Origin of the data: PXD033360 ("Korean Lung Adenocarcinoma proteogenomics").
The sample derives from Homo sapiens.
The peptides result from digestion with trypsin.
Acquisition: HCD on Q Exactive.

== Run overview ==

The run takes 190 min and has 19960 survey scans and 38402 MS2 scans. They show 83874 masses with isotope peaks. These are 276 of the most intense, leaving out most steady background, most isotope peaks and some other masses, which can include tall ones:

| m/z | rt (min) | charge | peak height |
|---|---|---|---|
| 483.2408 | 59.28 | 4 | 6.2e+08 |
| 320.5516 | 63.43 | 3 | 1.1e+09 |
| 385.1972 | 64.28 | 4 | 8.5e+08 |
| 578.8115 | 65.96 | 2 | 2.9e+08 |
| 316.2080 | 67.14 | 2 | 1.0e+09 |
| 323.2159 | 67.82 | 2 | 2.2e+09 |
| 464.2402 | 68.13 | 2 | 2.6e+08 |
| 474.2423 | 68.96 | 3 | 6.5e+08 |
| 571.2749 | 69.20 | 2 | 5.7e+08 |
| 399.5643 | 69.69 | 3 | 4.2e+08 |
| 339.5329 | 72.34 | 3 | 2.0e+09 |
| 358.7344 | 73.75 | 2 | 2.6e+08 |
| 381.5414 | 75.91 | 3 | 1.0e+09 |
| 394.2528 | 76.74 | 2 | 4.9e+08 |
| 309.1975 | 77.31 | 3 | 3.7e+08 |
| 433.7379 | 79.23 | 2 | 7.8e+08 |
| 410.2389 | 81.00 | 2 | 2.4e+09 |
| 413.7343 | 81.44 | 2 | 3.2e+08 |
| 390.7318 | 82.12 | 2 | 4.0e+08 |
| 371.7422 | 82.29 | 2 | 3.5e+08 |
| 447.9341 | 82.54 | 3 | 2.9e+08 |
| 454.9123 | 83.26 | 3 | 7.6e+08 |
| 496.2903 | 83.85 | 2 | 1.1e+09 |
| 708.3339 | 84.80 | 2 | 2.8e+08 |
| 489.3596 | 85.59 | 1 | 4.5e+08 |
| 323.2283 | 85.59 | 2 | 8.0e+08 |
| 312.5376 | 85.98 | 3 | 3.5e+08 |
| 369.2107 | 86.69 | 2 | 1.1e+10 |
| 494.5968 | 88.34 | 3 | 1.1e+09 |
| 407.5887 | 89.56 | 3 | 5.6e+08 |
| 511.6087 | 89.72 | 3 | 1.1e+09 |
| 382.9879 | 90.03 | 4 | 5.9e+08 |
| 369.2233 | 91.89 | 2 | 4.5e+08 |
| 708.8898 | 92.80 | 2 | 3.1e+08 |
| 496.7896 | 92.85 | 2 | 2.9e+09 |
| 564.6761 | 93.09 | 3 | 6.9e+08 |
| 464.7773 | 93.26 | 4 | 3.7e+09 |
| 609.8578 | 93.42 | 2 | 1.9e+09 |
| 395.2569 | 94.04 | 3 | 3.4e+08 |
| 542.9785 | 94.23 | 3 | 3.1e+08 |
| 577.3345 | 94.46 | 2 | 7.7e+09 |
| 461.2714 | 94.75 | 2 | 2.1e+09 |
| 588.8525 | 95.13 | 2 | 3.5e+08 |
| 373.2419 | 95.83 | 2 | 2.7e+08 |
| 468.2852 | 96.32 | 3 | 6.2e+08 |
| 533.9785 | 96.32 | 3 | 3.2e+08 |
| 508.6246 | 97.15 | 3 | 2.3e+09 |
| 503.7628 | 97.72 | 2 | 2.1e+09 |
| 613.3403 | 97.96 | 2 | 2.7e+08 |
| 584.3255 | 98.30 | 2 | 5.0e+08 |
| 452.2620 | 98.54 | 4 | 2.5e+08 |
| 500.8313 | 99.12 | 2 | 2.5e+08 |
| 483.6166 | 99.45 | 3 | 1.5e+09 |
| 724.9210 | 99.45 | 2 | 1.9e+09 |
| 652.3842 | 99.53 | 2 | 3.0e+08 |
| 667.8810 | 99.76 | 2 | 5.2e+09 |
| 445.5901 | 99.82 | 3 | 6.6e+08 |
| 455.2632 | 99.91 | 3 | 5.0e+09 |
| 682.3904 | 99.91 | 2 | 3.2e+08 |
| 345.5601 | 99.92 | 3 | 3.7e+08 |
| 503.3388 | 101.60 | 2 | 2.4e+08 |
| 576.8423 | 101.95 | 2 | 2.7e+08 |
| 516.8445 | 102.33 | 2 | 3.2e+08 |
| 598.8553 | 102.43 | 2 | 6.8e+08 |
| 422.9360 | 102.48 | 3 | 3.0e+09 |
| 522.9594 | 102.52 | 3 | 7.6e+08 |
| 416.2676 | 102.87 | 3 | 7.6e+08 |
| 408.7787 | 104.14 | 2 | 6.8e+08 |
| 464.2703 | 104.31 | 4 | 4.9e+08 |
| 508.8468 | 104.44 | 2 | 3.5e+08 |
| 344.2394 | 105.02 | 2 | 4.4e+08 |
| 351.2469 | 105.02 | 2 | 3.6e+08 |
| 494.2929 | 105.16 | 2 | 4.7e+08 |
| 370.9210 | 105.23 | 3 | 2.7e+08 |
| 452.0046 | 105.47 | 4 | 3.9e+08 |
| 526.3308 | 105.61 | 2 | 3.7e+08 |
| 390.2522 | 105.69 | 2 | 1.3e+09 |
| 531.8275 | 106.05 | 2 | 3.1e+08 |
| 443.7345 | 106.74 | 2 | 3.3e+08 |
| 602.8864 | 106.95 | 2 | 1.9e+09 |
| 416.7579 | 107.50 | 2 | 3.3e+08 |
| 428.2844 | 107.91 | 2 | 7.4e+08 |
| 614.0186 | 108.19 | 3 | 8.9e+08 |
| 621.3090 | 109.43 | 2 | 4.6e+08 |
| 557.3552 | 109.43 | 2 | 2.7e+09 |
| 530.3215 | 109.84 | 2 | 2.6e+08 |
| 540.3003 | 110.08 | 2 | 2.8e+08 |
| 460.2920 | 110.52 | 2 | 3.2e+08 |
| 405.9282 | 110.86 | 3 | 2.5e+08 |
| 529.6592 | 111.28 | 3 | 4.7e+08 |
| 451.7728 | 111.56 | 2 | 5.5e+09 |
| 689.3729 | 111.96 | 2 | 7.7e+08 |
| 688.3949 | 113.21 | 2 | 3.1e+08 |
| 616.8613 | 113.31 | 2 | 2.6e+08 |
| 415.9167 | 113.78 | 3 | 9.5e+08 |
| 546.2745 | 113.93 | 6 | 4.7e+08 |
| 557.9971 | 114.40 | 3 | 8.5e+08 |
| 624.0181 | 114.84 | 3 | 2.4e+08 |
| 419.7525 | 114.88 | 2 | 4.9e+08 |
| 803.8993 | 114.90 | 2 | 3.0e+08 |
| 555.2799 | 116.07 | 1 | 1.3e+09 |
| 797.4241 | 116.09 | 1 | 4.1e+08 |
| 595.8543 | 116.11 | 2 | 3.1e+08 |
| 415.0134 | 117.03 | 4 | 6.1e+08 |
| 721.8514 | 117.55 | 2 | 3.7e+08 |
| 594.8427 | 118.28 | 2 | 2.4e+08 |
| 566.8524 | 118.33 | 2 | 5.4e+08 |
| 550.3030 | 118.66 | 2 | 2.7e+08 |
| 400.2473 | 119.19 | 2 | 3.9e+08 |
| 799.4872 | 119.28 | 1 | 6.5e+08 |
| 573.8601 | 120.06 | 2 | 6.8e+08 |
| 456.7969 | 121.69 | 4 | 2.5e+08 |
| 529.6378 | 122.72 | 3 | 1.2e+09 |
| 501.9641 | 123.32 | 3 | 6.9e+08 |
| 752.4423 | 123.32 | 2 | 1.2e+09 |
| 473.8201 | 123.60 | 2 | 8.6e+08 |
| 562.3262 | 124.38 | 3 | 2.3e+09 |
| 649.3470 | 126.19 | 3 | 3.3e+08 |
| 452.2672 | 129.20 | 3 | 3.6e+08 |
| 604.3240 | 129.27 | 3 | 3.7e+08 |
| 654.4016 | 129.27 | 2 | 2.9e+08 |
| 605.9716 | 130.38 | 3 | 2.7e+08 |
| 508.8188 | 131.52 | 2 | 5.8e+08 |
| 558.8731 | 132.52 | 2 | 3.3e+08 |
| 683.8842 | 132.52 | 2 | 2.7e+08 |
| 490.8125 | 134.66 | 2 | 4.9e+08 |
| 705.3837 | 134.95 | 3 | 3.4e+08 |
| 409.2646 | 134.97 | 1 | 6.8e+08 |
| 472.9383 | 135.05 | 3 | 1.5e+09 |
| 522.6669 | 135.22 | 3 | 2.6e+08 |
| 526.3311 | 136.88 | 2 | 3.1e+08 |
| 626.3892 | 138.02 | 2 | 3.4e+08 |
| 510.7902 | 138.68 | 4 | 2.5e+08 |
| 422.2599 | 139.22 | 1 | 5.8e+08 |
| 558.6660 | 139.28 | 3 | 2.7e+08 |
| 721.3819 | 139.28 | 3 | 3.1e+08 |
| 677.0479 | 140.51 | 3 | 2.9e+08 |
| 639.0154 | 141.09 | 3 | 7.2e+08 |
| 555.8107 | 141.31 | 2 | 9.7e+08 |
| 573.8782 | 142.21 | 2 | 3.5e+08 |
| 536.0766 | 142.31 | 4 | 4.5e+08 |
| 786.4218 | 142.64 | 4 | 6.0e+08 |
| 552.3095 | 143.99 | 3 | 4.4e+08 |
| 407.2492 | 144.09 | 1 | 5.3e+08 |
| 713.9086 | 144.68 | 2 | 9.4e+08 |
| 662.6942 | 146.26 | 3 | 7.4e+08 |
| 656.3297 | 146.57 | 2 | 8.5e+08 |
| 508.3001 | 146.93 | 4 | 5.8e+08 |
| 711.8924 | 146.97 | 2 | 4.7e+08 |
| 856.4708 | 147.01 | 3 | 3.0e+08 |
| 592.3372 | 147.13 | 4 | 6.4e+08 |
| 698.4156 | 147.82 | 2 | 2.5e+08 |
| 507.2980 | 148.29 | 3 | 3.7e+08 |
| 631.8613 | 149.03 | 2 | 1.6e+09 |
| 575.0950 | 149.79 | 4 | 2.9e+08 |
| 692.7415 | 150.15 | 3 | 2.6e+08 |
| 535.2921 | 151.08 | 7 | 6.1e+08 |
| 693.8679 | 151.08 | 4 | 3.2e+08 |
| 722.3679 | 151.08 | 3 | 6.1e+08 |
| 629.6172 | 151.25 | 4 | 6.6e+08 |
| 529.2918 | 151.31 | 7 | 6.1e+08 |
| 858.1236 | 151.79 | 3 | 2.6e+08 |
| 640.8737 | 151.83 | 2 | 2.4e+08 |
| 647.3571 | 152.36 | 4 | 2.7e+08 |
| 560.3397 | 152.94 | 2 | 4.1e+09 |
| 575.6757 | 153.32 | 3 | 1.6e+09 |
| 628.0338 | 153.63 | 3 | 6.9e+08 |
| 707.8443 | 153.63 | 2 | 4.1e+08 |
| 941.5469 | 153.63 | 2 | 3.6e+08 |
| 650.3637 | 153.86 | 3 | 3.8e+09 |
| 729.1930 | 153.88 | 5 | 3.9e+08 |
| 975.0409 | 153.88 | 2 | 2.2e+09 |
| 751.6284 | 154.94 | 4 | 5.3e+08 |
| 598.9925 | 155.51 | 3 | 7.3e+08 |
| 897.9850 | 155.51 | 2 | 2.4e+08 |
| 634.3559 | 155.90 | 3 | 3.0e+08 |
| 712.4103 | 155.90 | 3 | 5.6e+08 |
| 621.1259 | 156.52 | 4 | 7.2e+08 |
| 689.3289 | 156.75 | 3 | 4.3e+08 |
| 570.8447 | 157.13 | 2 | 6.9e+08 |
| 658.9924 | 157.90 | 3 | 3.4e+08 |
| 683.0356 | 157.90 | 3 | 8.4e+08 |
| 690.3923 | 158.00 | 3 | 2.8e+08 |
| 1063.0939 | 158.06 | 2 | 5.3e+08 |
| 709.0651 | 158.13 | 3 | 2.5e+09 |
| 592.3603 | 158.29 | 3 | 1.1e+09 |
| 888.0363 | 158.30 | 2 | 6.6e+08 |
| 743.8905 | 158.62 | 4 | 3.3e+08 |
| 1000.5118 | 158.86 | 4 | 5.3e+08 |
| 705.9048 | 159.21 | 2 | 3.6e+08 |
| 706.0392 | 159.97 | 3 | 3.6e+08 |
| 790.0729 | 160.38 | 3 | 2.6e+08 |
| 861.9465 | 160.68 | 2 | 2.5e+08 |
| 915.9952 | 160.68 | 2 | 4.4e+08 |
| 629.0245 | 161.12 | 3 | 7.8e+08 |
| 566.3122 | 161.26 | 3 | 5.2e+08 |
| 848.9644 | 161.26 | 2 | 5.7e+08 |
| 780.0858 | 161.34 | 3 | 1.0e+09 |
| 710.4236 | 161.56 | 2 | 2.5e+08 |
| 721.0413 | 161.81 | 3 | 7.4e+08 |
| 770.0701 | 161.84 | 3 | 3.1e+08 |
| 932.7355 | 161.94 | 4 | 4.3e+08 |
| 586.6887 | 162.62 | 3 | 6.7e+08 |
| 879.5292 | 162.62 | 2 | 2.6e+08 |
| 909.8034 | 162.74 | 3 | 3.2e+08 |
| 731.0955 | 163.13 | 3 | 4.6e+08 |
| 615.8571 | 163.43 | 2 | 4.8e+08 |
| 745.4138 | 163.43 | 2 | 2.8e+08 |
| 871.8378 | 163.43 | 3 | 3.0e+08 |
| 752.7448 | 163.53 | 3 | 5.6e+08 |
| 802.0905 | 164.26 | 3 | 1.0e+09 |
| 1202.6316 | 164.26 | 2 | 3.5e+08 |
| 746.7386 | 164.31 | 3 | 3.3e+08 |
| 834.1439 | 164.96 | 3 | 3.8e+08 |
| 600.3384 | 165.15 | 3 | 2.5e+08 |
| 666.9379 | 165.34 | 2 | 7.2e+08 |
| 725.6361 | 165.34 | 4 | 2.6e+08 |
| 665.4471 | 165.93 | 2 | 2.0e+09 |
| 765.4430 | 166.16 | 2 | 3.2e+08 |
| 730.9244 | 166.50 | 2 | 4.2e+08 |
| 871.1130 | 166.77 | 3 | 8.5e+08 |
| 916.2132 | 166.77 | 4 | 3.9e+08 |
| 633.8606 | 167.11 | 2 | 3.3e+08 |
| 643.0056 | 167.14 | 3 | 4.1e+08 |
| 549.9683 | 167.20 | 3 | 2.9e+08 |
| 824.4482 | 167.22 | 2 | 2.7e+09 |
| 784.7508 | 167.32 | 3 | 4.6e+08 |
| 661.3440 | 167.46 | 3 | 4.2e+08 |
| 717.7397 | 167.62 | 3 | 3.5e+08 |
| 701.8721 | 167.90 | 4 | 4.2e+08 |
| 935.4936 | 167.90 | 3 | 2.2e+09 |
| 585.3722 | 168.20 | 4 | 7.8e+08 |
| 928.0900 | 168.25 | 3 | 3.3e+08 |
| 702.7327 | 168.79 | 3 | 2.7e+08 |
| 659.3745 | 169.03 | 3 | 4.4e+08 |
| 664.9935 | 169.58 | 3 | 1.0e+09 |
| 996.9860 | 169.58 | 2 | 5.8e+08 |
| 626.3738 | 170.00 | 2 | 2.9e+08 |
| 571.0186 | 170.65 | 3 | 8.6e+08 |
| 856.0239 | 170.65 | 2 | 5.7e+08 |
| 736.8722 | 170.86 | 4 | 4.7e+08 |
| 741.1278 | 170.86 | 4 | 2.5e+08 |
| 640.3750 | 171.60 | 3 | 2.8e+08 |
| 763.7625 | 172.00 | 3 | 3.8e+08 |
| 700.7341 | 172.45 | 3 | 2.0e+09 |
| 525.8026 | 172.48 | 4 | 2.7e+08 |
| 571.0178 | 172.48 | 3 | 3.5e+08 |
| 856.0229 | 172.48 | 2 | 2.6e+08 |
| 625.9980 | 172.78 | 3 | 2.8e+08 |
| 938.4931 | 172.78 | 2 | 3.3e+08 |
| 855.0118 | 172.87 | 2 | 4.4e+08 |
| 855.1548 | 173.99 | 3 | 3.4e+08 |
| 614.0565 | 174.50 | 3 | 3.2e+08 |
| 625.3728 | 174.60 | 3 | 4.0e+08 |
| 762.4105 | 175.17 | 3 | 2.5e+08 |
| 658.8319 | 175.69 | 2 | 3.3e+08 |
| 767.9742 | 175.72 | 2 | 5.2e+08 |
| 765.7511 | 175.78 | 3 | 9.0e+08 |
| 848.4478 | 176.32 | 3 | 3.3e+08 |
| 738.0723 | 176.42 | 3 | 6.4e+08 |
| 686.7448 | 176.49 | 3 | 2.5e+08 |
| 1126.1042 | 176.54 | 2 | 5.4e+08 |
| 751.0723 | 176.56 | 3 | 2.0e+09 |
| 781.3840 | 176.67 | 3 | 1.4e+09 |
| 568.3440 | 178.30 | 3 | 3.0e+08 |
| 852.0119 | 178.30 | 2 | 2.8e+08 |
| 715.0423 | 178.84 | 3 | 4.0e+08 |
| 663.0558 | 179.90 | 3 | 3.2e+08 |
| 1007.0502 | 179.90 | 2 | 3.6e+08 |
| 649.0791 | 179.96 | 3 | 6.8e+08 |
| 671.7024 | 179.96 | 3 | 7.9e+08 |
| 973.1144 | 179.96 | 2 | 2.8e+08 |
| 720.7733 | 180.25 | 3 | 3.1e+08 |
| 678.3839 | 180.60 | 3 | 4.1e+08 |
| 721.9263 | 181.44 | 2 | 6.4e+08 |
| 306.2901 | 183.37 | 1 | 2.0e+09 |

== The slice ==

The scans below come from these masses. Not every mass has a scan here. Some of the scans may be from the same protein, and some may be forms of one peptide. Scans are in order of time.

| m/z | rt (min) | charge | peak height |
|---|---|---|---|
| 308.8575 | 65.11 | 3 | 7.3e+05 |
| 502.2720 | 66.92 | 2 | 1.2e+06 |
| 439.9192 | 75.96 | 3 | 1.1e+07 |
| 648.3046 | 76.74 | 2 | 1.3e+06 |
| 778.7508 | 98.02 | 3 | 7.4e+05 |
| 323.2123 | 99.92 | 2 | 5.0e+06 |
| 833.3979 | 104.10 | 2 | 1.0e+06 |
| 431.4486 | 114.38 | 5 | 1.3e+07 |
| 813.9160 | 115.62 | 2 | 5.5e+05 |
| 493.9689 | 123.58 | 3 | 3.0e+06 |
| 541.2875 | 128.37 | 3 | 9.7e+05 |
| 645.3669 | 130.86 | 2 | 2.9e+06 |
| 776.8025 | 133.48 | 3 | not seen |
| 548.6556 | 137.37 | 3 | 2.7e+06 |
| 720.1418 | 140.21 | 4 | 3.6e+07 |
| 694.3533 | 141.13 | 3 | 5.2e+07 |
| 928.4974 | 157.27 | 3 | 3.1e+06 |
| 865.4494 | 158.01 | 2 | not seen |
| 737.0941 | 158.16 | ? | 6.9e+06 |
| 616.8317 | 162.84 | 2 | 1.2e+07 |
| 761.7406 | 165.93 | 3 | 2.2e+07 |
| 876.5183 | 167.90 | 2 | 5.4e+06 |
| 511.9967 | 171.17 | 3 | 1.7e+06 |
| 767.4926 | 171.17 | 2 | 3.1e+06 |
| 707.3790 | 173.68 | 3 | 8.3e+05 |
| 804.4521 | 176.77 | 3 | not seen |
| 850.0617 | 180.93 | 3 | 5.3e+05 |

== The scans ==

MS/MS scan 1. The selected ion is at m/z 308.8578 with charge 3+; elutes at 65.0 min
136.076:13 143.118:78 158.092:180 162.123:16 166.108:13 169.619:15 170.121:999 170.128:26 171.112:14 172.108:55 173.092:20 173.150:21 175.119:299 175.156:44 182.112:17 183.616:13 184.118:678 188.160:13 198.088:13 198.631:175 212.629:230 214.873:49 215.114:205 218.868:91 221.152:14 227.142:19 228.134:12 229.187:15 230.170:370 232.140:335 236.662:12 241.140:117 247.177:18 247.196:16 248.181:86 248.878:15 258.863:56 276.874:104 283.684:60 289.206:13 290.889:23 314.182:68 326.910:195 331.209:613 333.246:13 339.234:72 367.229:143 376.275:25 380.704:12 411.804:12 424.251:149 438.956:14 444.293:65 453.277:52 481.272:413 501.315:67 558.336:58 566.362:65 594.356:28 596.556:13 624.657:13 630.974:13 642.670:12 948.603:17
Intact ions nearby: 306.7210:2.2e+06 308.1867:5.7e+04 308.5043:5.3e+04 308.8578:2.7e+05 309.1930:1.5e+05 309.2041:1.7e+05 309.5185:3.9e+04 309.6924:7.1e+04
Fragment annotation:
mz,ion
175.119,y1 +R
232.140,y2 +G
331.209,y3 +V
166.108,y3^2
444.293,y4 +I
501.315,y5 +G
558.336,y6 +G
367.229,b1 +(+229.16)-H
184.118,b1^2
424.251,b2 +G
212.629,b2^2
481.272,b3 +G
241.140,b3^2
594.356,b4 +I
158.092,y1-NH3
215.114,y2-NH3
314.182,y3-NH3
339.234,a1
453.277,a3
566.362,a4
143.118,int(GI-CO)
171.112,int(GI)
228.134,int(GGI)
230.170,whole tag
Sequence: (+229.16)-HGGIVGR [99%]
Source protein: Filamin-B (FLNB, O75369)

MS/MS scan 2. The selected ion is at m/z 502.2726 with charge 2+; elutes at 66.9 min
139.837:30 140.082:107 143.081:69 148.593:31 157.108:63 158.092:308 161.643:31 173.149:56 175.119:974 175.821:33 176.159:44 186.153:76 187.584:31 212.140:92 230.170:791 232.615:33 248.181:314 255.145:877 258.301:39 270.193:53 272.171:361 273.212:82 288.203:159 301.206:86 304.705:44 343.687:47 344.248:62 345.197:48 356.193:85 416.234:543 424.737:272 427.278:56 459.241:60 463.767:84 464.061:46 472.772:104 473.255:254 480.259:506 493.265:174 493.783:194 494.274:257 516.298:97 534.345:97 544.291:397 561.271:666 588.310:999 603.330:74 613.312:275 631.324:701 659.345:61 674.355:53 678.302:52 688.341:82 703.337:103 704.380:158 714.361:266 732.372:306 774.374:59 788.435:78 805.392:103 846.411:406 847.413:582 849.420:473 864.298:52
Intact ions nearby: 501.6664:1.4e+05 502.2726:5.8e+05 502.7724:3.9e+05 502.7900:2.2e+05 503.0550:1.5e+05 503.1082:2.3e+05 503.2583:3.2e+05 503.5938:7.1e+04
Fragment annotation:
mz,ion
175.119,y1 +R
272.171,y2 +P
588.310,y6
703.337,y7 +D
301.206,b1 +(+229.16)-A
416.234,b2 +D
473.255,b3 +G
544.291,b4 +A
631.324,b5 +S
732.372,b6 +T
157.108,y1-H2O
158.092,y1-NH3
255.145,y2-NH3
356.193,y3-NH3
613.312,b5-H2O
714.361,b6-H2O
273.212,a1
516.298,a4
603.330,a5
704.380,a6
493.265,precursor-H2O^2
230.170,whole tag
Sequence: (+229.16)-ADGASTPR [99%]
Source protein: Frizzled-6 (FZD6, O60353)

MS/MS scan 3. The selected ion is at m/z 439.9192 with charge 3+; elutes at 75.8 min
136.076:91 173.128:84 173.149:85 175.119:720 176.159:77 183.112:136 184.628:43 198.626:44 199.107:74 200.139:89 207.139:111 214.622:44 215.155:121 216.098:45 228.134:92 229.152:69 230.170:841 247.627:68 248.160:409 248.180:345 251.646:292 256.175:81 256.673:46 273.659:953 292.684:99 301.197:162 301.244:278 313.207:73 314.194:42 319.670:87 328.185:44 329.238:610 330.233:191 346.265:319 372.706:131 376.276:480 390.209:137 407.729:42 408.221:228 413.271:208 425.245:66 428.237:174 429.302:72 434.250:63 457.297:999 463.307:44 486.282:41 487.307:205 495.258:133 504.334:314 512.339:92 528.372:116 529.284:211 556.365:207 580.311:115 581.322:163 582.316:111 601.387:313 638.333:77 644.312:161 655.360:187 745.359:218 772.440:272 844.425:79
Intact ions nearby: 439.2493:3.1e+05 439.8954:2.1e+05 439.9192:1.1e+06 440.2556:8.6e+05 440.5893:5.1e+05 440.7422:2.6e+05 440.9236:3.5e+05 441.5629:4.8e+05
Fragment annotation:
mz,ion
175.119,y1 +R
273.659,y4^2 +TNR
495.258,y8^2
329.238,b1 +(+229.16)-V
457.297,b2 +Q
556.365,b3 +V
772.440,b5 +TD
313.207,y2-H2O
314.194,y2-NH3
428.237,y3-NH3
214.622,y3-NH3^2
529.284,y4-NH3
644.312,y5-NH3
745.359,y6-NH3
844.425,y7-NH3
301.244,a1
429.302,a2
528.372,a3
200.139,int(QV-CO)
216.098,int(TN)
228.134,int(QV)
230.170,whole tag
Sequence: (+229.16)-VQVTDTNRR [99%]
Source protein: Exocyst complex component 6 (EXOC6, Q8TAG9)

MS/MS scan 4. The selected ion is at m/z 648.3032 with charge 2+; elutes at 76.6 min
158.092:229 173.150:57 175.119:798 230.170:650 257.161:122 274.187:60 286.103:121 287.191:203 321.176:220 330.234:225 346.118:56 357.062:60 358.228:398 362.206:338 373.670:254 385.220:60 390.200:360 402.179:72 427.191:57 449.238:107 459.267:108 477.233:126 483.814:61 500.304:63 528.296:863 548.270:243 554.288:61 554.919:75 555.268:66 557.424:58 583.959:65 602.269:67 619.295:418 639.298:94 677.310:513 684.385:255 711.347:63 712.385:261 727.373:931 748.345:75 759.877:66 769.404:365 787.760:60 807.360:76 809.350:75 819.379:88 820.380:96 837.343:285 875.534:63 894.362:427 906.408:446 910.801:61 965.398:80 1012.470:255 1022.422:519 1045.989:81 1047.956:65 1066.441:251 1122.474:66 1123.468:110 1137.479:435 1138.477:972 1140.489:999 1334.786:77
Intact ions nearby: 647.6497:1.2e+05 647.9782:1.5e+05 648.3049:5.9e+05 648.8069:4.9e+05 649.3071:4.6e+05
Fragment annotation:
mz,ion
175.119,y1 +R
274.187,y2 +V
459.267,y5 +GAG
619.295,y6 +C(+57.02)
748.345,y7 +E
819.379,y8 +A
906.408,y9 +S
390.200,b1 +(+229.16)-C(+57.02)
477.233,b2 +S
548.270,b3 +A
677.310,b4 +E
837.343,b5 +C(+57.02)
894.362,b6 +G
965.398,b7 +A
1022.422,b8 +G
158.092,y1-NH3
257.161,y2-NH3
385.220,y4-NH3
602.269,y6-NH3
362.206,a1
449.238,a2
809.350,a5
639.298,precursor-H2O^2
346.118,int(C(+57.02)GAG)
230.170,whole tag
Sequence: (+229.16)-C(+57.02)SAEC(+57.02)GAGVR [99%]
Source protein: Thrombospondin type-1 domain-containing protein 4 (THSD4, Q6ZMP0)

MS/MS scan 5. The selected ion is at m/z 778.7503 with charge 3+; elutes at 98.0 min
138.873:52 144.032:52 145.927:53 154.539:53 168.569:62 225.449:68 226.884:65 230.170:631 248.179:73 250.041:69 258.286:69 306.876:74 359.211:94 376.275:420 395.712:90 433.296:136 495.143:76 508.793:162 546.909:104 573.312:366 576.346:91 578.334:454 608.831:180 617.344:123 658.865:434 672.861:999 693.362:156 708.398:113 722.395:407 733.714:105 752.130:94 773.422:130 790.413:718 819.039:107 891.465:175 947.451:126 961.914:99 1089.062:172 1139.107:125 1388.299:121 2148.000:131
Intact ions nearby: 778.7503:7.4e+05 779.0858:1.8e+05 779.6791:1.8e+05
Fragment annotation:
mz,ion
376.275,y1 +K(+229.16)
578.334,y3 +SD
693.362,y4 +D
790.413,y5 +P
395.712,y5^2
891.465,y6 +T
359.211,b1 +(+229.16)-E
508.793,b5^2
573.312,b6^2 +E
608.831,b7^2 +A
672.861,b8^2 +Q
722.395,b9^2 +V
230.170,whole tag
Sequence: (+229.16)-EGNK(+229.16)EEAQVTPDSDK(+229.16) [99%]
Source protein: Filamin-B (FLNB, O75369)

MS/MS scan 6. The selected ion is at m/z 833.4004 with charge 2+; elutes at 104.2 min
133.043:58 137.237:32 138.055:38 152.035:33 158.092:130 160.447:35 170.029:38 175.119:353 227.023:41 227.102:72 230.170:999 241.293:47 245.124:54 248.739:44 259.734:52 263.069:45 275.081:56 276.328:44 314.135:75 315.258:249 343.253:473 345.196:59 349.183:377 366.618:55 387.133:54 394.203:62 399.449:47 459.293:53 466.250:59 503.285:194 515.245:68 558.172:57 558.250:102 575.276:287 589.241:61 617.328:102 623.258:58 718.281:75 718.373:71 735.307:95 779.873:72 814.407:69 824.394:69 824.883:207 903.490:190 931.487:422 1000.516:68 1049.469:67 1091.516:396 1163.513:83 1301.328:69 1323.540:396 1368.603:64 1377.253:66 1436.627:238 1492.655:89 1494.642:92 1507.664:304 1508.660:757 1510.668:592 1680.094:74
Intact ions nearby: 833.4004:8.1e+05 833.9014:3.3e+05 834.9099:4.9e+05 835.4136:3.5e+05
Fragment annotation:
mz,ion
175.119,y1 +R
349.183,y3 +SS
575.276,y5 +PE
735.307,y6 +C(+57.02)
1049.469,y9 +TNV
1163.513,y10 +N
1323.540,y11 +C(+57.02)
343.253,b1 +(+229.16)-L
503.285,b2 +C(+57.02)
617.328,b3 +N
718.373,b4 +T
931.487,b6 +NV
1091.516,b7 +C(+57.02)
158.092,y1-NH3
245.124,y2-NH3
558.250,y5-NH3
718.281,y6-NH3
814.407,b5-H2O
315.258,a1
903.490,a6
824.394,precursor-H2O^2
824.883,precursor-NH3^2
227.102,int(PE)
275.081,int(C(+57.02)N)
314.135,int(PES)
387.133,int(C(+57.02)PE)
133.043,immonium C(cam)
230.170,whole tag
Sequence: (+229.16)-LC(+57.02)NTNVC(+57.02)PESSR [99%]
Source protein: Thrombospondin type-1 domain-containing protein 4 (THSD4, Q6ZMP0)

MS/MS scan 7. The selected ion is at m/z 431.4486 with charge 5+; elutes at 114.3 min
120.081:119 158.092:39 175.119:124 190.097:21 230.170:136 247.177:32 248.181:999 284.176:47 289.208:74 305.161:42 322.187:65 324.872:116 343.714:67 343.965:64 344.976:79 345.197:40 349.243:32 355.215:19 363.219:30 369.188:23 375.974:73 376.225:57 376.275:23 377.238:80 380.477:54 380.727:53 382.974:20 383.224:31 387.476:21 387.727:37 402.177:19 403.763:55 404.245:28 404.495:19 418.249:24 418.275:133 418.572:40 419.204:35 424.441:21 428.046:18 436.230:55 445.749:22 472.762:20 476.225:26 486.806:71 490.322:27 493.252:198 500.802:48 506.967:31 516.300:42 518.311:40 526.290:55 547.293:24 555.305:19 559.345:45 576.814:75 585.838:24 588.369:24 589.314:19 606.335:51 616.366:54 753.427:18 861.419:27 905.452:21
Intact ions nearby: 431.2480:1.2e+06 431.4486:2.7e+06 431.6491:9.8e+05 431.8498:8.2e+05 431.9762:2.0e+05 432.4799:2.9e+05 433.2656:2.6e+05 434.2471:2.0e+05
Fragment annotation: no assignments
Sequence: unknown

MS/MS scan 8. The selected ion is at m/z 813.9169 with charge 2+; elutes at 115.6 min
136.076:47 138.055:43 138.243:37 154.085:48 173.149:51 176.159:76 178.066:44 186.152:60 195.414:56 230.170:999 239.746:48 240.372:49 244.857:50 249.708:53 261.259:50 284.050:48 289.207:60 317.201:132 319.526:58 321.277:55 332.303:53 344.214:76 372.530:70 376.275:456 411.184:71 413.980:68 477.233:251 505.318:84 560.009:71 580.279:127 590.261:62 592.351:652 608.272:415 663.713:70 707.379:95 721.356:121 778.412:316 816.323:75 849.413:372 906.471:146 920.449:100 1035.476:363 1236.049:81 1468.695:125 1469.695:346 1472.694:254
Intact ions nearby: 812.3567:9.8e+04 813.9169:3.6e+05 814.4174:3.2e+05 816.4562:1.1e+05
Fragment annotation:
mz,ion
376.275,y1 +K(+229.16)
505.318,y2 +E
592.351,y3 +S
707.379,y4 +D
778.412,y5 +A
906.471,y6 +Q
317.201,b1 +(+229.16)-S
477.233,b2 +C(+57.02)
608.272,b3 +M
721.356,b4 +L
849.413,b5 +Q
920.449,b6 +A
1035.476,b7 +D
590.261,b3-H2O
289.207,a1
580.279,a3
230.170,whole tag
Sequence: (+229.16)-SC(+57.02)MLQADSEK(+229.16) [99%]
Source protein: Arf-GAP with coiled-coil, ANK repeat and PH domain-containing protein 2 (ACAP2, Q15057) (or a close relative)

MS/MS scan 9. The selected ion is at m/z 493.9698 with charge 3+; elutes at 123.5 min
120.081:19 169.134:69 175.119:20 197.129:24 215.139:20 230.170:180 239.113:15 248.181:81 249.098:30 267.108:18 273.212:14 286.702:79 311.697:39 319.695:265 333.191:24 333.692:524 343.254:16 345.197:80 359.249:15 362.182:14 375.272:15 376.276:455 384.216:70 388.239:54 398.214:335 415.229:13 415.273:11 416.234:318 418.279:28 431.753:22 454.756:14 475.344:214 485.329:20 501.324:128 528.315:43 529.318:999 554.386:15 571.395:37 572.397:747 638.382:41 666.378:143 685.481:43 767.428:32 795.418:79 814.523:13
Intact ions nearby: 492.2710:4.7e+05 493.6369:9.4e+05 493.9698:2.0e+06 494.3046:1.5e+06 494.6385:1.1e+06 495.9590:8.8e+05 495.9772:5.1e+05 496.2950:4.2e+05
Fragment annotation:
mz,ion
376.276,y1 +K(+229.16)
475.344,y2 +V
572.397,y3 +P
286.702,y3^2
685.481,y4 +I
814.523,y5 +E
345.197,b1 +(+229.16)-D
416.234,b2 +A
529.318,b3 +L
666.378,b4 +H
333.692,b4^2
795.418,b5 +E
398.214,b5^2
454.756,b6^2 +I
359.249,y1-NH3
554.386,y3-H2O
388.239,a2
501.324,a3
638.382,a4
767.428,a5
169.134,int(PV-CO)
197.129,int(PV)
239.113,int(HE-CO)
249.098,int(HE-H2O)
267.108,int(HE)
230.170,whole tag
Sequence: (+229.16)-DALHEIPVK(+229.16) [99%]
Source protein: Insulin-like growth factor-binding protein 7 (IGFBP7, Q16270)

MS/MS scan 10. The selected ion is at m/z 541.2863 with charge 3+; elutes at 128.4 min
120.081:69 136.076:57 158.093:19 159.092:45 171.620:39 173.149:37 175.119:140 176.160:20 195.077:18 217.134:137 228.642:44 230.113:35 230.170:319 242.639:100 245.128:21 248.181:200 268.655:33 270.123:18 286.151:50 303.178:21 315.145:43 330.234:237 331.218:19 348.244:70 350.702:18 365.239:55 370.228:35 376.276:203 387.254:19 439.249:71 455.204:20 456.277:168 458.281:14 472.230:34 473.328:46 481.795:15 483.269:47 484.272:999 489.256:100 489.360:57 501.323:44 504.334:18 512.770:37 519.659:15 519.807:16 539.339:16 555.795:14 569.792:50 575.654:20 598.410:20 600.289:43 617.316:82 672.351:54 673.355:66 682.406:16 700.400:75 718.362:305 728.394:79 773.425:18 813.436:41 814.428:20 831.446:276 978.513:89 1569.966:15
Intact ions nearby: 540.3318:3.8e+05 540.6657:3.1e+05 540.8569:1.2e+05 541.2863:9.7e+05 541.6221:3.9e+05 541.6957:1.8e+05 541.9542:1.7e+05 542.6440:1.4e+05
Fragment annotation: no assignments
Sequence: no peptide assigned

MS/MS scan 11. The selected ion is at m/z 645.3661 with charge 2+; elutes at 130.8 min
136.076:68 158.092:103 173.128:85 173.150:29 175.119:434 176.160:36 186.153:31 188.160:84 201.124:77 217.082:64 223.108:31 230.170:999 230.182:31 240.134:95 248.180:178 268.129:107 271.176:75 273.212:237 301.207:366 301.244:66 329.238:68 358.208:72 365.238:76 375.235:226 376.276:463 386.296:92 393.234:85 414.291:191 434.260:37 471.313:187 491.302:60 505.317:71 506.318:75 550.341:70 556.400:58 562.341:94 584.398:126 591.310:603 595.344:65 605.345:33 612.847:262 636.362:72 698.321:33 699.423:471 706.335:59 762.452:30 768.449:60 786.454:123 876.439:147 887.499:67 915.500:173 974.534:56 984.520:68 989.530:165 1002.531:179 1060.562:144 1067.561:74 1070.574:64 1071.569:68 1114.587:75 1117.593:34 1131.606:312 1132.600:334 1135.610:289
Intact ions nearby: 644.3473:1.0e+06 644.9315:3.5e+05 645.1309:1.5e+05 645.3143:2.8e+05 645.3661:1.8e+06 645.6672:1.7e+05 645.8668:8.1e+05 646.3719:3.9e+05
Fragment annotation:
mz,ion
175.119,y1 +R
375.235,y3 +SI
591.310,y5 +SE
706.335,y6 +D
876.439,y8 +GL
989.530,y9 +L
301.207,b1 +(+229.16)-A
414.291,b2 +L
471.313,b3 +G
584.398,b4 +L
699.423,b5 +D
786.454,b6 +S
915.500,b7 +E
1002.531,b8 +S
158.092,y1-NH3
271.176,y2-NH3
358.208,y3-NH3
768.449,b6-H2O
984.520,b8-H2O
273.212,a1
386.296,a2
556.400,a4
887.499,a7
974.534,a8
636.362,precursor-H2O^2
173.128,int(SI-CO)
201.124,int(SI)
217.082,int(SE)
230.170,whole tag
Sequence: (+229.16)-ALGLDSESIR [99%]
Source protein: Zinc finger CCCH domain-containing protein 7B (ZC3H7B, Q9UGR2)

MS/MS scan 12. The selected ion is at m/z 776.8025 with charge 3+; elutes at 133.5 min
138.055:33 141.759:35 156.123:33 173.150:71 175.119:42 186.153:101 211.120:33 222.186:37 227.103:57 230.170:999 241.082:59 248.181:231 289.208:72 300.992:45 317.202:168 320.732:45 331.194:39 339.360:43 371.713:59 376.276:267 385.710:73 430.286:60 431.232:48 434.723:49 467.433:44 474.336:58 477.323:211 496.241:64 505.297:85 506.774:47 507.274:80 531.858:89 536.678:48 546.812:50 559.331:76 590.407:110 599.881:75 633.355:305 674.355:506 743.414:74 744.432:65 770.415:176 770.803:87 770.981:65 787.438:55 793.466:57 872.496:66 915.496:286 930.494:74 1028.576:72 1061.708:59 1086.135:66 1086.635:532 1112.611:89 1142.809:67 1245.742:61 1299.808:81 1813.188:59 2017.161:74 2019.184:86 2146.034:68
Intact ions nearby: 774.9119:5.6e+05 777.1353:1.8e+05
Fragment annotation:
mz,ion
376.276,y1 +K(+229.16)
477.323,y2 +T
590.407,y3 +I
474.336,y4^2 +K(+229.16)
1061.708,y5 +N
599.881,y6^2 +H
1299.808,y7 +T
770.981,y9^2 +QL
317.202,b1 +(+229.16)-S
430.286,b2 +L
559.331,b3 +E
674.355,b4 +D
787.438,b5 +L
915.496,b6 +Q
1028.576,b7 +L
1112.611,b8-NH3
289.208,a1
230.170,whole tag
Sequence: (+229.16)-SLEDLQLTHNK(+229.16)ITK(+229.16) as its M+1 isotope [99%]
Source protein: Lumican (LUM, P51884)

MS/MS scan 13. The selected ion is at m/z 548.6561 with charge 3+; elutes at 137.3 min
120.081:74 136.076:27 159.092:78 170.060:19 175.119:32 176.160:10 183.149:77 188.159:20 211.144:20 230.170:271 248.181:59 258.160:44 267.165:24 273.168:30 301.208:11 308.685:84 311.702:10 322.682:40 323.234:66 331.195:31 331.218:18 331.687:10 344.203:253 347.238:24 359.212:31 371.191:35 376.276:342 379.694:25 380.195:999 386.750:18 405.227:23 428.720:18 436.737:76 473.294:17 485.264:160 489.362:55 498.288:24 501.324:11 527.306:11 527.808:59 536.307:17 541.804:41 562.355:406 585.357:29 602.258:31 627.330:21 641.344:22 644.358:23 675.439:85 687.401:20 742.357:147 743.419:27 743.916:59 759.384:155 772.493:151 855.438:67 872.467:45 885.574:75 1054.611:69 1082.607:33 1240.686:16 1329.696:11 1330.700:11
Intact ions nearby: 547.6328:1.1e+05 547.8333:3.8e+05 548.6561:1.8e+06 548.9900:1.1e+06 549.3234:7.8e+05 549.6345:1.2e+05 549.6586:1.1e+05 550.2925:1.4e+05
Fragment annotation:
mz,ion
376.276,y1 +K(+229.16)
562.355,y2 +W
675.439,y3 +I
772.493,y4 +P
386.750,y4^2
885.574,y5 +L
359.212,b1 +(+229.16)-E
258.160,b2^2 +R
644.358,b3 +E
322.682,b3^2
759.384,b4 +D
380.195,b4^2
872.467,b5 +L
436.737,b5^2
485.264,b6^2 +P
1082.607,b7 +I
541.804,b7^2
273.168,y2-NH3^2
498.288,b2-NH3
627.330,b3-NH3
742.357,b4-NH3
371.191,b4-H2O^2
855.438,b5-NH3
331.218,a1
1054.611,a7
183.149,int(LP-CO)
211.144,int(LP)
159.092,immonium W
230.170,whole tag
Sequence: (+229.16)-EREDLPIWK(+229.16) [99%]
Source protein: Putative pre-mRNA-splicing factor ATP-dependent RNA helicase DHX32 (DHX32, Q7L7V1)

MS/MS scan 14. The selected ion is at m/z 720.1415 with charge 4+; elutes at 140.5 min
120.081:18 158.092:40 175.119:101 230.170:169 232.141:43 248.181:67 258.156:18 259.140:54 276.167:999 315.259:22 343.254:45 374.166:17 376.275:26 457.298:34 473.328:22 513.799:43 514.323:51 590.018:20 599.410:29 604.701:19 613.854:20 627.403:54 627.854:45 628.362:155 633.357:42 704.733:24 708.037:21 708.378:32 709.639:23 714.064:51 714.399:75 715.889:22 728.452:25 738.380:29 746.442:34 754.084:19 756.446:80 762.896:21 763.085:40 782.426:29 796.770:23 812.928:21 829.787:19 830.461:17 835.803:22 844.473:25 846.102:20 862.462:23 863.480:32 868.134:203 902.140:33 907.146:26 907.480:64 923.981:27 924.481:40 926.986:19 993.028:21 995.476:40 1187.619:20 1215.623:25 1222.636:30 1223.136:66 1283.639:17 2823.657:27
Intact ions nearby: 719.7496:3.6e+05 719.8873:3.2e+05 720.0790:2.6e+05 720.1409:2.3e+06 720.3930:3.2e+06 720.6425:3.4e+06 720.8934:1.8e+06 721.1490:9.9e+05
Fragment annotation:
mz,ion
175.119,y1 +R
276.167,y2 +T
738.380,y6
995.476,y8 +QE
762.896,y11^2 +GK(+229.16)D
708.037,y16^3
343.254,b1 +(+229.16)-L
457.298,b2 +N
514.323,b3 +G
627.403,b4 +L
756.446,b5 +E
513.799,b7^2 +NR
627.854,b9^2 +VE
590.018,b12^3 +VGK(+229.16)
628.362,b13^3 +D
714.064,b15^3 +QE
763.085,b16^3 +F
796.770,b17^3 +T
829.787,b18^3 +V
868.134,b19^3 +D
158.092,y1-NH3
258.156,y2-H2O
259.140,y2-NH3
374.166,y3-NH3
315.259,a1
599.410,a4
728.452,a5
715.889,precursor-NH3^4
120.081,immonium F
230.170,whole tag
714.399,b15^3 iso1
Sequence: (+229.16)-LNGLENRVEVGK(+229.16)DQEFTVDTR [99%]
Source protein: Filamin-B (FLNB, O75369)

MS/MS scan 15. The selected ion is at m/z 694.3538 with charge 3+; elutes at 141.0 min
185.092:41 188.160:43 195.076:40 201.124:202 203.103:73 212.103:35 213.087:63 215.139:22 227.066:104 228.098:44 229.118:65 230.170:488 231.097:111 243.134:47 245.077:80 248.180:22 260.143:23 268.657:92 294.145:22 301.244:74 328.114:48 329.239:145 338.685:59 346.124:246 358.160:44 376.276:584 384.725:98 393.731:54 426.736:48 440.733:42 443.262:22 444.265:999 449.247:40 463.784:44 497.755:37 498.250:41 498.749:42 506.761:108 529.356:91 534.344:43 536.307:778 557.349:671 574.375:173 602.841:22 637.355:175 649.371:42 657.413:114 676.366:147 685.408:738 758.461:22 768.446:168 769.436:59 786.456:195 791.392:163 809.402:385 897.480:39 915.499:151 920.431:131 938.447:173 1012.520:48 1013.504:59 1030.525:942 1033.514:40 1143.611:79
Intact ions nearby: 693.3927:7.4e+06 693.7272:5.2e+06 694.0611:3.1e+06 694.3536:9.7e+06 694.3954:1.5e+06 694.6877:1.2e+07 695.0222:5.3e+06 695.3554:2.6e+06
Fragment annotation:
mz,ion
376.276,y1 +K(+229.16)
536.307,y2 +C(+57.02)
268.657,y2^2
637.355,y3 +T
809.402,y5 +DG
938.447,y6 +E
329.239,b1 +(+229.16)-V
444.265,b2 +D
557.349,b3 +I
685.408,b4 +Q
786.456,b5 +T
915.499,b6 +E
1030.525,b7 +D
1143.611,b8 +L
260.143,y2-NH3^2
676.366,y4-H2O
338.685,y4-H2O^2
791.392,y5-H2O
920.431,y6-H2O
1033.514,y7-H2O
768.446,b5-H2O
769.436,b5-NH3
897.480,b6-H2O
1012.520,b7-H2O
1013.504,b7-NH3
301.244,a1
529.356,a3
657.413,a4
758.461,a5
201.124,int(DI-CO)
203.103,int(TE-CO)
213.087,int(TE-H2O)
215.139,int(LE-CO)
227.066,int(ED-H2O)
229.118,int(DI)
231.097,int(TE)
243.134,int(LE)
245.077,int(ED)
328.114,int(TED-H2O)
346.124,int(TED)
358.160,int(EDL)
230.170,whole tag
Sequence: (+229.16)-VDIQTEDLEDGTC(+57.02)K(+229.16) [99%]
Source protein: Filamin-B (FLNB, O75369)

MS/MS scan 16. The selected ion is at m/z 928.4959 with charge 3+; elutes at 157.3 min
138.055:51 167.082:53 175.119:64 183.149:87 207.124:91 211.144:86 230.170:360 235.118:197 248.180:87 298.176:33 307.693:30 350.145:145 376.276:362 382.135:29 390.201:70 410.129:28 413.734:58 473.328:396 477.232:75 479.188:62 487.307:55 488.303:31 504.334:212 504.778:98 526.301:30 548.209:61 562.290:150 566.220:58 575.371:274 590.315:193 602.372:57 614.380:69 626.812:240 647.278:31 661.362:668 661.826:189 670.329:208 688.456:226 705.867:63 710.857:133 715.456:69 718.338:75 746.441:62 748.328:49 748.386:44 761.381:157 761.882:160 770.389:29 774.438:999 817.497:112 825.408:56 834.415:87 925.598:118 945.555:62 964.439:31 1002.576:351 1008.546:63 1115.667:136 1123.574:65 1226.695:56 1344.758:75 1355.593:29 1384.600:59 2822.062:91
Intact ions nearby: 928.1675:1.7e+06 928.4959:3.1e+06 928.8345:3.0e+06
Fragment annotation:
mz,ion
376.276,y1 +K(+229.16)
504.334,y2 +Q
575.371,y3 +A
688.456,y4 +L
817.497,y5 +E
945.555,y6 +Q
1002.576,y7 +G
1115.667,y8 +L
1344.758,y10 +TQ
390.201,b1 +(+229.16)-C(+57.02)
477.232,b2 +S
590.315,b3 +L
774.438,b5 +AL
1008.546,b7 +PH
504.778,b7^2
1123.574,b8 +D
562.290,b8^2
626.812,b9^2 +E
670.329,b10^2 +S
770.389,b12^2 +VT
834.415,b13^2 +Q
487.307,y2-NH3
1226.695,y9-NH3
710.857,b11-H2O^2
761.381,b12-H2O^2
825.408,b13-H2O^2
746.441,a5
183.149,int(LP-CO)
207.124,int(PH-CO)
211.144,int(LP)
235.118,int(PH)
350.145,int(PHD)
382.135,int(HDE)
479.188,int(PHDE)
566.220,int(PHDES)
230.170,whole tag
761.882,b12-H2O^2 iso1
Sequence: (+229.16)-C(+57.02)SLALPHDESVTQLGQELAQK(+229.16) as its M+1 isotope [99%]
Source protein: Zinc finger CCCH domain-containing protein 7B (ZC3H7B, Q9UGR2)

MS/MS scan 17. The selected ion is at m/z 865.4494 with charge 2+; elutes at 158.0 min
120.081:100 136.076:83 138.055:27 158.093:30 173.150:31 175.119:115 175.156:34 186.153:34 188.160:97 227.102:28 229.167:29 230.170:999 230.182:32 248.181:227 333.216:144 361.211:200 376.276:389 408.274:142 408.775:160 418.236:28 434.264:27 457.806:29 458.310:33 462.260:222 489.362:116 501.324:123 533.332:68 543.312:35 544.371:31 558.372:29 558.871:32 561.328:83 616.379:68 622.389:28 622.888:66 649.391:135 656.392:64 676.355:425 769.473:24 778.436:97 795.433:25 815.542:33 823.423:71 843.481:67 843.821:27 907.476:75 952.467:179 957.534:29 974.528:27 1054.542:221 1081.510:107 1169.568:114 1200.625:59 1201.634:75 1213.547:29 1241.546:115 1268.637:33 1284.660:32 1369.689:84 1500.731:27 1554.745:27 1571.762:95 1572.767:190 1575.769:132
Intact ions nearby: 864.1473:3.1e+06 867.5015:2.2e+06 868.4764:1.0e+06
Fragment annotation:
mz,ion
376.276,y1 +K(+229.16)
489.362,y2 +L
649.391,y3 +C(+57.02)
778.436,y4 +E
907.476,y5 +E
1054.542,y6 +F
1169.568,y7 +D
1268.637,y8 +V
1369.689,y9 +T
361.211,b1 +(+229.16)-M
462.260,b2 +T
561.328,b3 +V
676.355,b4 +D
823.423,b5 +F
952.467,b6 +E
1081.510,b7 +E
1241.546,b8 +C(+57.02)
543.312,b3-H2O
333.216,a1
434.264,a2
533.332,a3
795.433,a5
1213.547,a8
120.081,immonium F
230.170,whole tag
Sequence: (+229.16)-MTVDFEEC(+57.02)LK(+229.16) [99%]
Source protein: Arf-GAP with coiled-coil, ANK repeat and PH domain-containing protein 2 (ACAP2, Q15057)

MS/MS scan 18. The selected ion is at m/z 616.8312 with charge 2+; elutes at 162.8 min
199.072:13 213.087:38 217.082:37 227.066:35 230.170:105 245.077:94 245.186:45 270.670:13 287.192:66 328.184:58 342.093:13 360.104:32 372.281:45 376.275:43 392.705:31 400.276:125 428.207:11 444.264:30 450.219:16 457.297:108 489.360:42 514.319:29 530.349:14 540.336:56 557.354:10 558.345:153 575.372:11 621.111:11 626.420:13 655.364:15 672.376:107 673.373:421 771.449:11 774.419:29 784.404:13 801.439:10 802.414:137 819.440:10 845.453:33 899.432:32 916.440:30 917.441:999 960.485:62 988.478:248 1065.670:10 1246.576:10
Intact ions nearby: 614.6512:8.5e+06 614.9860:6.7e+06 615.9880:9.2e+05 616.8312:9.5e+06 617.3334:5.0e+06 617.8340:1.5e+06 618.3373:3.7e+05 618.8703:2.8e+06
Fragment annotation:
mz,ion
245.186,y2 +II
287.192,b1 +(+229.16)-G
400.276,b2 +L
457.297,b3 +G
558.345,b4 +T
673.373,b5 +D
802.414,b6 +E
917.441,b7 +D
988.478,b8 +A
540.336,b4-H2O
655.364,b5-H2O
784.404,b6-H2O
899.432,b7-H2O
372.281,a2
530.349,a4
774.419,a6
960.485,a8
199.072,int(TD-H2O)
217.082,int(TD)
227.066,int(DE-H2O)
245.077,int(DE)
342.093,int(DED-H2O)
360.104,int(DED)
230.170,whole tag
Sequence: (+229.16)-GLGTDEDAII [99%]
Source protein: Annexin A4 (ANXA4, P09525)

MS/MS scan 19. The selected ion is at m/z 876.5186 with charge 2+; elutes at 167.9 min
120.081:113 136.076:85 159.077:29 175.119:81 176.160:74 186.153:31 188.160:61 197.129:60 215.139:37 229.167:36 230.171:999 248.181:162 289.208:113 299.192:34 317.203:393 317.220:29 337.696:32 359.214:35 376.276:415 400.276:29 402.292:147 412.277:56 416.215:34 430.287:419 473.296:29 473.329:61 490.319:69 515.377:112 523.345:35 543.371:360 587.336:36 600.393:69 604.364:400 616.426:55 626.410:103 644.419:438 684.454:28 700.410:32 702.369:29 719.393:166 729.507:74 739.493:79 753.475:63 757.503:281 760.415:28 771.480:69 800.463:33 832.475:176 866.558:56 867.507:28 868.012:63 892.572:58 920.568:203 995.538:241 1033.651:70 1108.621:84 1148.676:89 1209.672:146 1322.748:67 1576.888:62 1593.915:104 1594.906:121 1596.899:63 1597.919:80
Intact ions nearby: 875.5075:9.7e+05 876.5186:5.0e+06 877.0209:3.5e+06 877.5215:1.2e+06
Fragment annotation:
mz,ion
376.276,y1 +K(+229.16)
490.319,y2 +N
604.364,y3 +N
719.393,y4 +D
832.475,y5 +L
995.538,y6 +Y
1108.621,y7 +L
1209.672,y8 +T
1322.748,y9 +L
317.203,b1 +(+229.16)-S
430.287,b2 +L
543.371,b3 +L
644.419,b4 +T
757.503,b5 +L
920.568,b6 +Y
1033.651,b7 +L
1148.676,b8 +D
473.296,y2-NH3
587.336,y3-NH3
702.369,y4-NH3
412.277,b2-H2O
626.410,b4-H2O
739.493,b5-H2O
289.208,a1
402.292,a2
515.377,a3
616.426,a4
729.507,a5
892.572,a6
867.507,precursor-H2O^2
868.012,precursor-NH3^2
197.129,int(LT-H2O)
215.139,int(LT)
136.076,immonium Y
230.171,whole tag
Sequence: (+229.16)-SLLTLYLDNNK(+229.16) [99%]
Source protein: Lumican (LUM, P51884)

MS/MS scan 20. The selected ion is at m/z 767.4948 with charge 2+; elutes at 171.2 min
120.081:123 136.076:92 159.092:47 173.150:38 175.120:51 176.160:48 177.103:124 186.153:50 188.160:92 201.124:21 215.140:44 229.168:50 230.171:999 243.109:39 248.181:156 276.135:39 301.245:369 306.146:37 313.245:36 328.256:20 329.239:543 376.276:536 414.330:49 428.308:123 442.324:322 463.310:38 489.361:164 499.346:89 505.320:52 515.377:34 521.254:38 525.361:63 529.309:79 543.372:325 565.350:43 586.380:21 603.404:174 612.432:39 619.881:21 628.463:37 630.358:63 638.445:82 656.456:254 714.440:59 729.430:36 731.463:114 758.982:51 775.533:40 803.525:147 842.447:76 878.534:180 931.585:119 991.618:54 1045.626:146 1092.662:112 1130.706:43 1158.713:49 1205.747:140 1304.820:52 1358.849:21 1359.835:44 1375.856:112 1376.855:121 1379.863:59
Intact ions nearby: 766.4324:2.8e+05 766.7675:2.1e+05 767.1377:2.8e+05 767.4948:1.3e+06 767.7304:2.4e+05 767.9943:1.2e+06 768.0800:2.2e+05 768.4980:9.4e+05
Fragment annotation:
mz,ion
376.276,y1 +K(+229.16)
489.361,y2 +I
603.404,y3 +N
731.463,y4 +Q
878.534,y5 +F
991.618,y6 +L
1092.662,y7 +T
1205.747,y8 +L
329.239,b1 +(+229.16)-V
442.324,b2 +L
543.372,b3 +T
656.456,b4 +L
803.525,b5 +F
931.585,b6 +Q
1045.626,b7 +N
1158.713,b8 +I
586.380,y3-NH3
714.440,y4-NH3
525.361,b3-H2O
638.445,b4-H2O
301.245,a1
414.330,a2
515.377,a3
628.463,a4
775.533,a5
758.982,precursor-NH3^2
215.140,int(LT)
243.109,int(QN)
276.135,int(FQ)
120.081,immonium F
230.171,whole tag
Sequence: (+229.16)-VLTLFQNIK(+229.16) [99%]
Source protein: Armadillo repeat-containing protein 10 (ARMC10, Q8N2F6)

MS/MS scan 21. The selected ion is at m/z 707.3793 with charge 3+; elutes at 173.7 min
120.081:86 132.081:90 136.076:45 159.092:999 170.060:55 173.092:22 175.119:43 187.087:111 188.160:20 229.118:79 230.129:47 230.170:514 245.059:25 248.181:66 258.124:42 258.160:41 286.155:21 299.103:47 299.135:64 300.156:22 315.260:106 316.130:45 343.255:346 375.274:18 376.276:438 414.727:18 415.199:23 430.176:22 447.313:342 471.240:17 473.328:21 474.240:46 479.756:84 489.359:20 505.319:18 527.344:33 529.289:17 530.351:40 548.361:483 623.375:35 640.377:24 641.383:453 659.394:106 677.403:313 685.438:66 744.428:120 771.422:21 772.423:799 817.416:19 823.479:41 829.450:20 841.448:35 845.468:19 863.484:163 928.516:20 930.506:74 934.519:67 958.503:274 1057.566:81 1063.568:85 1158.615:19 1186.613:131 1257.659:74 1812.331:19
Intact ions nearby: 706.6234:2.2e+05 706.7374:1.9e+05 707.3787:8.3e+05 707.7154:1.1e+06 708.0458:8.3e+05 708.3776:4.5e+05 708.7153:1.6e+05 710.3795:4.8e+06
Fragment annotation:
mz,ion
376.276,y1 +K(+229.16)
447.313,y2 +A
548.361,y3 +T
677.403,y4 +E
863.484,y5 +W
934.519,y6 +A
1063.568,y7 +E
343.255,b1 +(+229.16)-I
527.344,b3 +PS
641.383,b4 +N
772.423,b5 +M
958.503,b6 +W
1057.566,b7 +V
1186.613,b8 +E
1257.659,b9 +A
530.351,y3-H2O
659.394,y4-H2O
845.468,y5-H2O
623.375,b4-H2O
315.260,a1
744.428,a5
930.506,a6
1158.615,a8
173.092,int(TA)
229.118,int(VE)
230.129,int(AW-CO)
258.124,int(AW)
258.160,int(WV-CO)
286.155,int(WV)
299.135,int(PSN)
300.156,int(VEA)
316.130,int(WE)
415.199,int(WVE)
430.176,int(PSNM)
159.092,immonium W
230.170,whole tag
Sequence: (+229.16)-IPSNMWVEAWETAK(+229.16) [99%]
Source protein: Rab3 GTPase-activating protein catalytic subunit (RAB3GAP1, Q15042)

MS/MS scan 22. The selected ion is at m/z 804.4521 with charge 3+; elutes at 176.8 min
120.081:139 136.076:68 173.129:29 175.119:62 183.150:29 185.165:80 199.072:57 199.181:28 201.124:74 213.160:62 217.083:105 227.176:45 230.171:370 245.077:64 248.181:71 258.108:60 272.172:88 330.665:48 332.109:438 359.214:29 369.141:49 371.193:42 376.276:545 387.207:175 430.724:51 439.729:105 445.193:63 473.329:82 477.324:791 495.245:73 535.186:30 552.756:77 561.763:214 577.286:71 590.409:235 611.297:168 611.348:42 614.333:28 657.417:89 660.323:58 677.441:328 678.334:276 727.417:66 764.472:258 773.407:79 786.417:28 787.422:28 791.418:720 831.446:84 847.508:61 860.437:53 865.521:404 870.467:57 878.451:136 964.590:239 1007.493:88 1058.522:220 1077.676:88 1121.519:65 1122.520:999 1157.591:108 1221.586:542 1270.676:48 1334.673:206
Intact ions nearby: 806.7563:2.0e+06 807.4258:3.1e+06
Fragment annotation:
mz,ion
376.276,y1 +K(+229.16)
477.324,y2 +T
590.409,y3 +L
677.441,y4 +S
764.472,y5 +S
865.521,y6 +T
964.590,y7 +V
1077.676,y8 +I
359.214,b1 +(+229.16)-E
577.286,b3 +M(+15.99)A
678.334,b4 +T
791.418,b5 +I
878.451,b6 +S
1007.493,b7 +E
1122.520,b8 +D
1221.586,b9 +V
1334.673,b10 +I
847.508,y6-H2O
614.333,b4-CH4SO
660.323,b4-H2O
727.417,b5-CH4SO
773.407,b5-H2O
860.437,b6-H2O
1058.522,b8-CH4SO
1157.591,b9-CH4SO
1270.676,b10-CH4SO
173.129,int(IS-CO)
185.165,int(VI-CO)
199.072,int(SE-H2O)
199.181,int(II-CO)
201.124,int(IS)
213.160,int(VI)
217.083,int(SE)
227.176,int(II)
245.077,int(ED)
332.109,int(SED)
445.193,int(ISED)
230.171,whole tag
Sequence: (+229.16)-EM(+15.99)ATISEDVIIVTSSLTK(+229.16) [99%]
Source protein: Coatomer subunit gamma-2 (COPG2, Q9UBF2)

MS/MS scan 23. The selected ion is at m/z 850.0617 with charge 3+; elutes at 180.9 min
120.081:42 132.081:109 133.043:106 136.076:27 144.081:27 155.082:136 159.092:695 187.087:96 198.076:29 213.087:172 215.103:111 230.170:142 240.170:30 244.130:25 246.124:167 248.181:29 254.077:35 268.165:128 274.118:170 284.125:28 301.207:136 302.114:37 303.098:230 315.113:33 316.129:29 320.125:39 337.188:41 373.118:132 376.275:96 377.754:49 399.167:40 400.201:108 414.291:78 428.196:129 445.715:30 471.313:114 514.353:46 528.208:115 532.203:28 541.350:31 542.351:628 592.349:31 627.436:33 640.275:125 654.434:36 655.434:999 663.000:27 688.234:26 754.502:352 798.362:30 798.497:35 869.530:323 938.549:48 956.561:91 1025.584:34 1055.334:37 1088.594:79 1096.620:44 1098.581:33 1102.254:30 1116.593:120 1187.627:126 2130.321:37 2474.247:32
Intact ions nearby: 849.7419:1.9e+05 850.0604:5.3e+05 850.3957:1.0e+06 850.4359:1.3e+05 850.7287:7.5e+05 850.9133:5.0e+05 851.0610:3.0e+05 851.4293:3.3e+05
Fragment annotation:
mz,ion
320.125,y2 +WD
301.207,b1 +(+229.16)-A
414.291,b2 +L
471.313,b3 +G
542.351,b4 +A
655.434,b5 +L
754.502,b6 +V
869.530,b7 +D
956.561,b8 +S
1116.593,b9 +C(+57.02)
1187.627,b10 +A
302.114,y2-H2O
938.549,b8-H2O
1098.581,b9-H2O
514.353,a4
627.436,a5
1088.594,a9
155.082,int(PG)
213.087,int(PD)
215.103,int(VD)
246.124,int(SW-CO)
268.165,int(PGL)
274.118,int(SW)
316.129,int(WE)
373.118,int(C(+57.02)PD)
399.167,int(PDW)
428.196,int(PGLC(+57.02))
528.208,int(PDWE)
640.275,int(PGLC(+57.02)PD)
133.043,immonium C(cam)
159.092,immonium W
230.170,whole tag
Sequence: (+229.16)-ALGALVDSC(+57.02)APGLC(+57.02)PDWESWD [99%]
Source protein: Filamin-B (FLNB, O75369)

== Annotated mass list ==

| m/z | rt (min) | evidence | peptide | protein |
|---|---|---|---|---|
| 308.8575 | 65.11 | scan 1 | (+229.16)-HGGIVGR | FLNB |
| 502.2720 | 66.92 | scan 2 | (+229.16)-ADGASTPR | FZD6 |
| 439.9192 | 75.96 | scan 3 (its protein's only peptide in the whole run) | (+229.16)-VQVTDTNRR | EXOC6 (rests on one peptide) |
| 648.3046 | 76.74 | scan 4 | (+229.16)-C(+57.02)SAEC(+57.02)GAGVR | THSD4 |
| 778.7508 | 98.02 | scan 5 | (+229.16)-EGNK(+229.16)EEAQVTPDSDK(+229.16) | FLNB |
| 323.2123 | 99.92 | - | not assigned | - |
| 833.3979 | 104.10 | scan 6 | (+229.16)-LC(+57.02)NTNVC(+57.02)PESSR | THSD4 |
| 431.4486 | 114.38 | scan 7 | not assigned | - |
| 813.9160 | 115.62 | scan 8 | (+229.16)-SC(+57.02)MLQADSEK(+229.16) | ACAP2 (or a close relative) |
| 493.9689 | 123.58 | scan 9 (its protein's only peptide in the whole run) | (+229.16)-DALHEIPVK(+229.16) | IGFBP7 (rests on one peptide) |
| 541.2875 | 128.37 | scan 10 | not assigned | - |
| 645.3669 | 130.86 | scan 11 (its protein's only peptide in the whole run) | (+229.16)-ALGLDSESIR | ZC3H7B (rests on one peptide) |
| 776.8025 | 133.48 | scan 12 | (+229.16)-SLEDLQLTHNK(+229.16)ITK(+229.16) as its M+1 isotope | LUM |
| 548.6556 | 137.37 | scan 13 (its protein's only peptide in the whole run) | (+229.16)-EREDLPIWK(+229.16) | DHX32 (rests on one peptide) |
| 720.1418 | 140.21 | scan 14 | (+229.16)-LNGLENRVEVGK(+229.16)DQEFTVDTR | FLNB |
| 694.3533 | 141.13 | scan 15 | (+229.16)-VDIQTEDLEDGTC(+57.02)K(+229.16) | FLNB |
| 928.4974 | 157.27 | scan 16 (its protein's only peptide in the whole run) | (+229.16)-C(+57.02)SLALPHDESVTQLGQELAQK(+229.16) as its M+1 isotope | ZC3H7B (rests on one peptide) |
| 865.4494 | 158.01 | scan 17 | (+229.16)-MTVDFEEC(+57.02)LK(+229.16) | ACAP2 |
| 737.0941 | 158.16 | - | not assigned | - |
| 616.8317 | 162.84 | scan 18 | (+229.16)-GLGTDEDAII | ANXA4 |
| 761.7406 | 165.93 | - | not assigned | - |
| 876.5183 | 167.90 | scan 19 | (+229.16)-SLLTLYLDNNK(+229.16) | LUM |
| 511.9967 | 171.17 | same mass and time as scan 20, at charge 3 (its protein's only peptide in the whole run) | (+229.16)-VLTLFQNIK(+229.16) | ARMC10 (rests on one peptide) |
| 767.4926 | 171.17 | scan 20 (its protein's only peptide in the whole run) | (+229.16)-VLTLFQNIK(+229.16) | ARMC10 (rests on one peptide) |
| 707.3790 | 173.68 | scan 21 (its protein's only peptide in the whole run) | (+229.16)-IPSNMWVEAWETAK(+229.16) | RAB3GAP1 (rests on one peptide) |
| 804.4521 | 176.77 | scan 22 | (+229.16)-EM(+15.99)ATISEDVIIVTSSLTK(+229.16) | COPG2 |
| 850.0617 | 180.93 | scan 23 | (+229.16)-ALGALVDSC(+57.02)APGLC(+57.02)PDWESWD | FLNB |

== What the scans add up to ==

- Scans 1, 5, 14, 15 and 23: 5 peptides of Filamin-B (FLNB, O75369). These scans cover residues 170-190, 297-311, 560-566, 949-969 and 2045-2058 of its 2602 residues.
- Scans 4 and 6: 2 peptides of Thrombospondin type-1 domain-containing protein 4 (THSD4, Q6ZMP0). These scans cover residues 300-311 and 806-815 of its 1018 residues.
- Scans 8 and 17: 2 peptides of Arf-GAP with coiled-coil, ANK repeat and PH domain-containing protein 2 (ACAP2, Q15057). These scans cover residues 3-12 and 338-347 of its 778 residues. 1 of the peptides could also come from a close relative.
- Scans 11 and 16: 2 peptides of Zinc finger CCCH domain-containing protein 7B (ZC3H7B, Q9UGR2). These scans cover residues 108-117 and 142-162 of its 977 residues.
- Scans 12 and 19: 2 peptides of Lumican (LUM, P51884). These scans cover residues 138-151 and 206-216 of its 338 residues.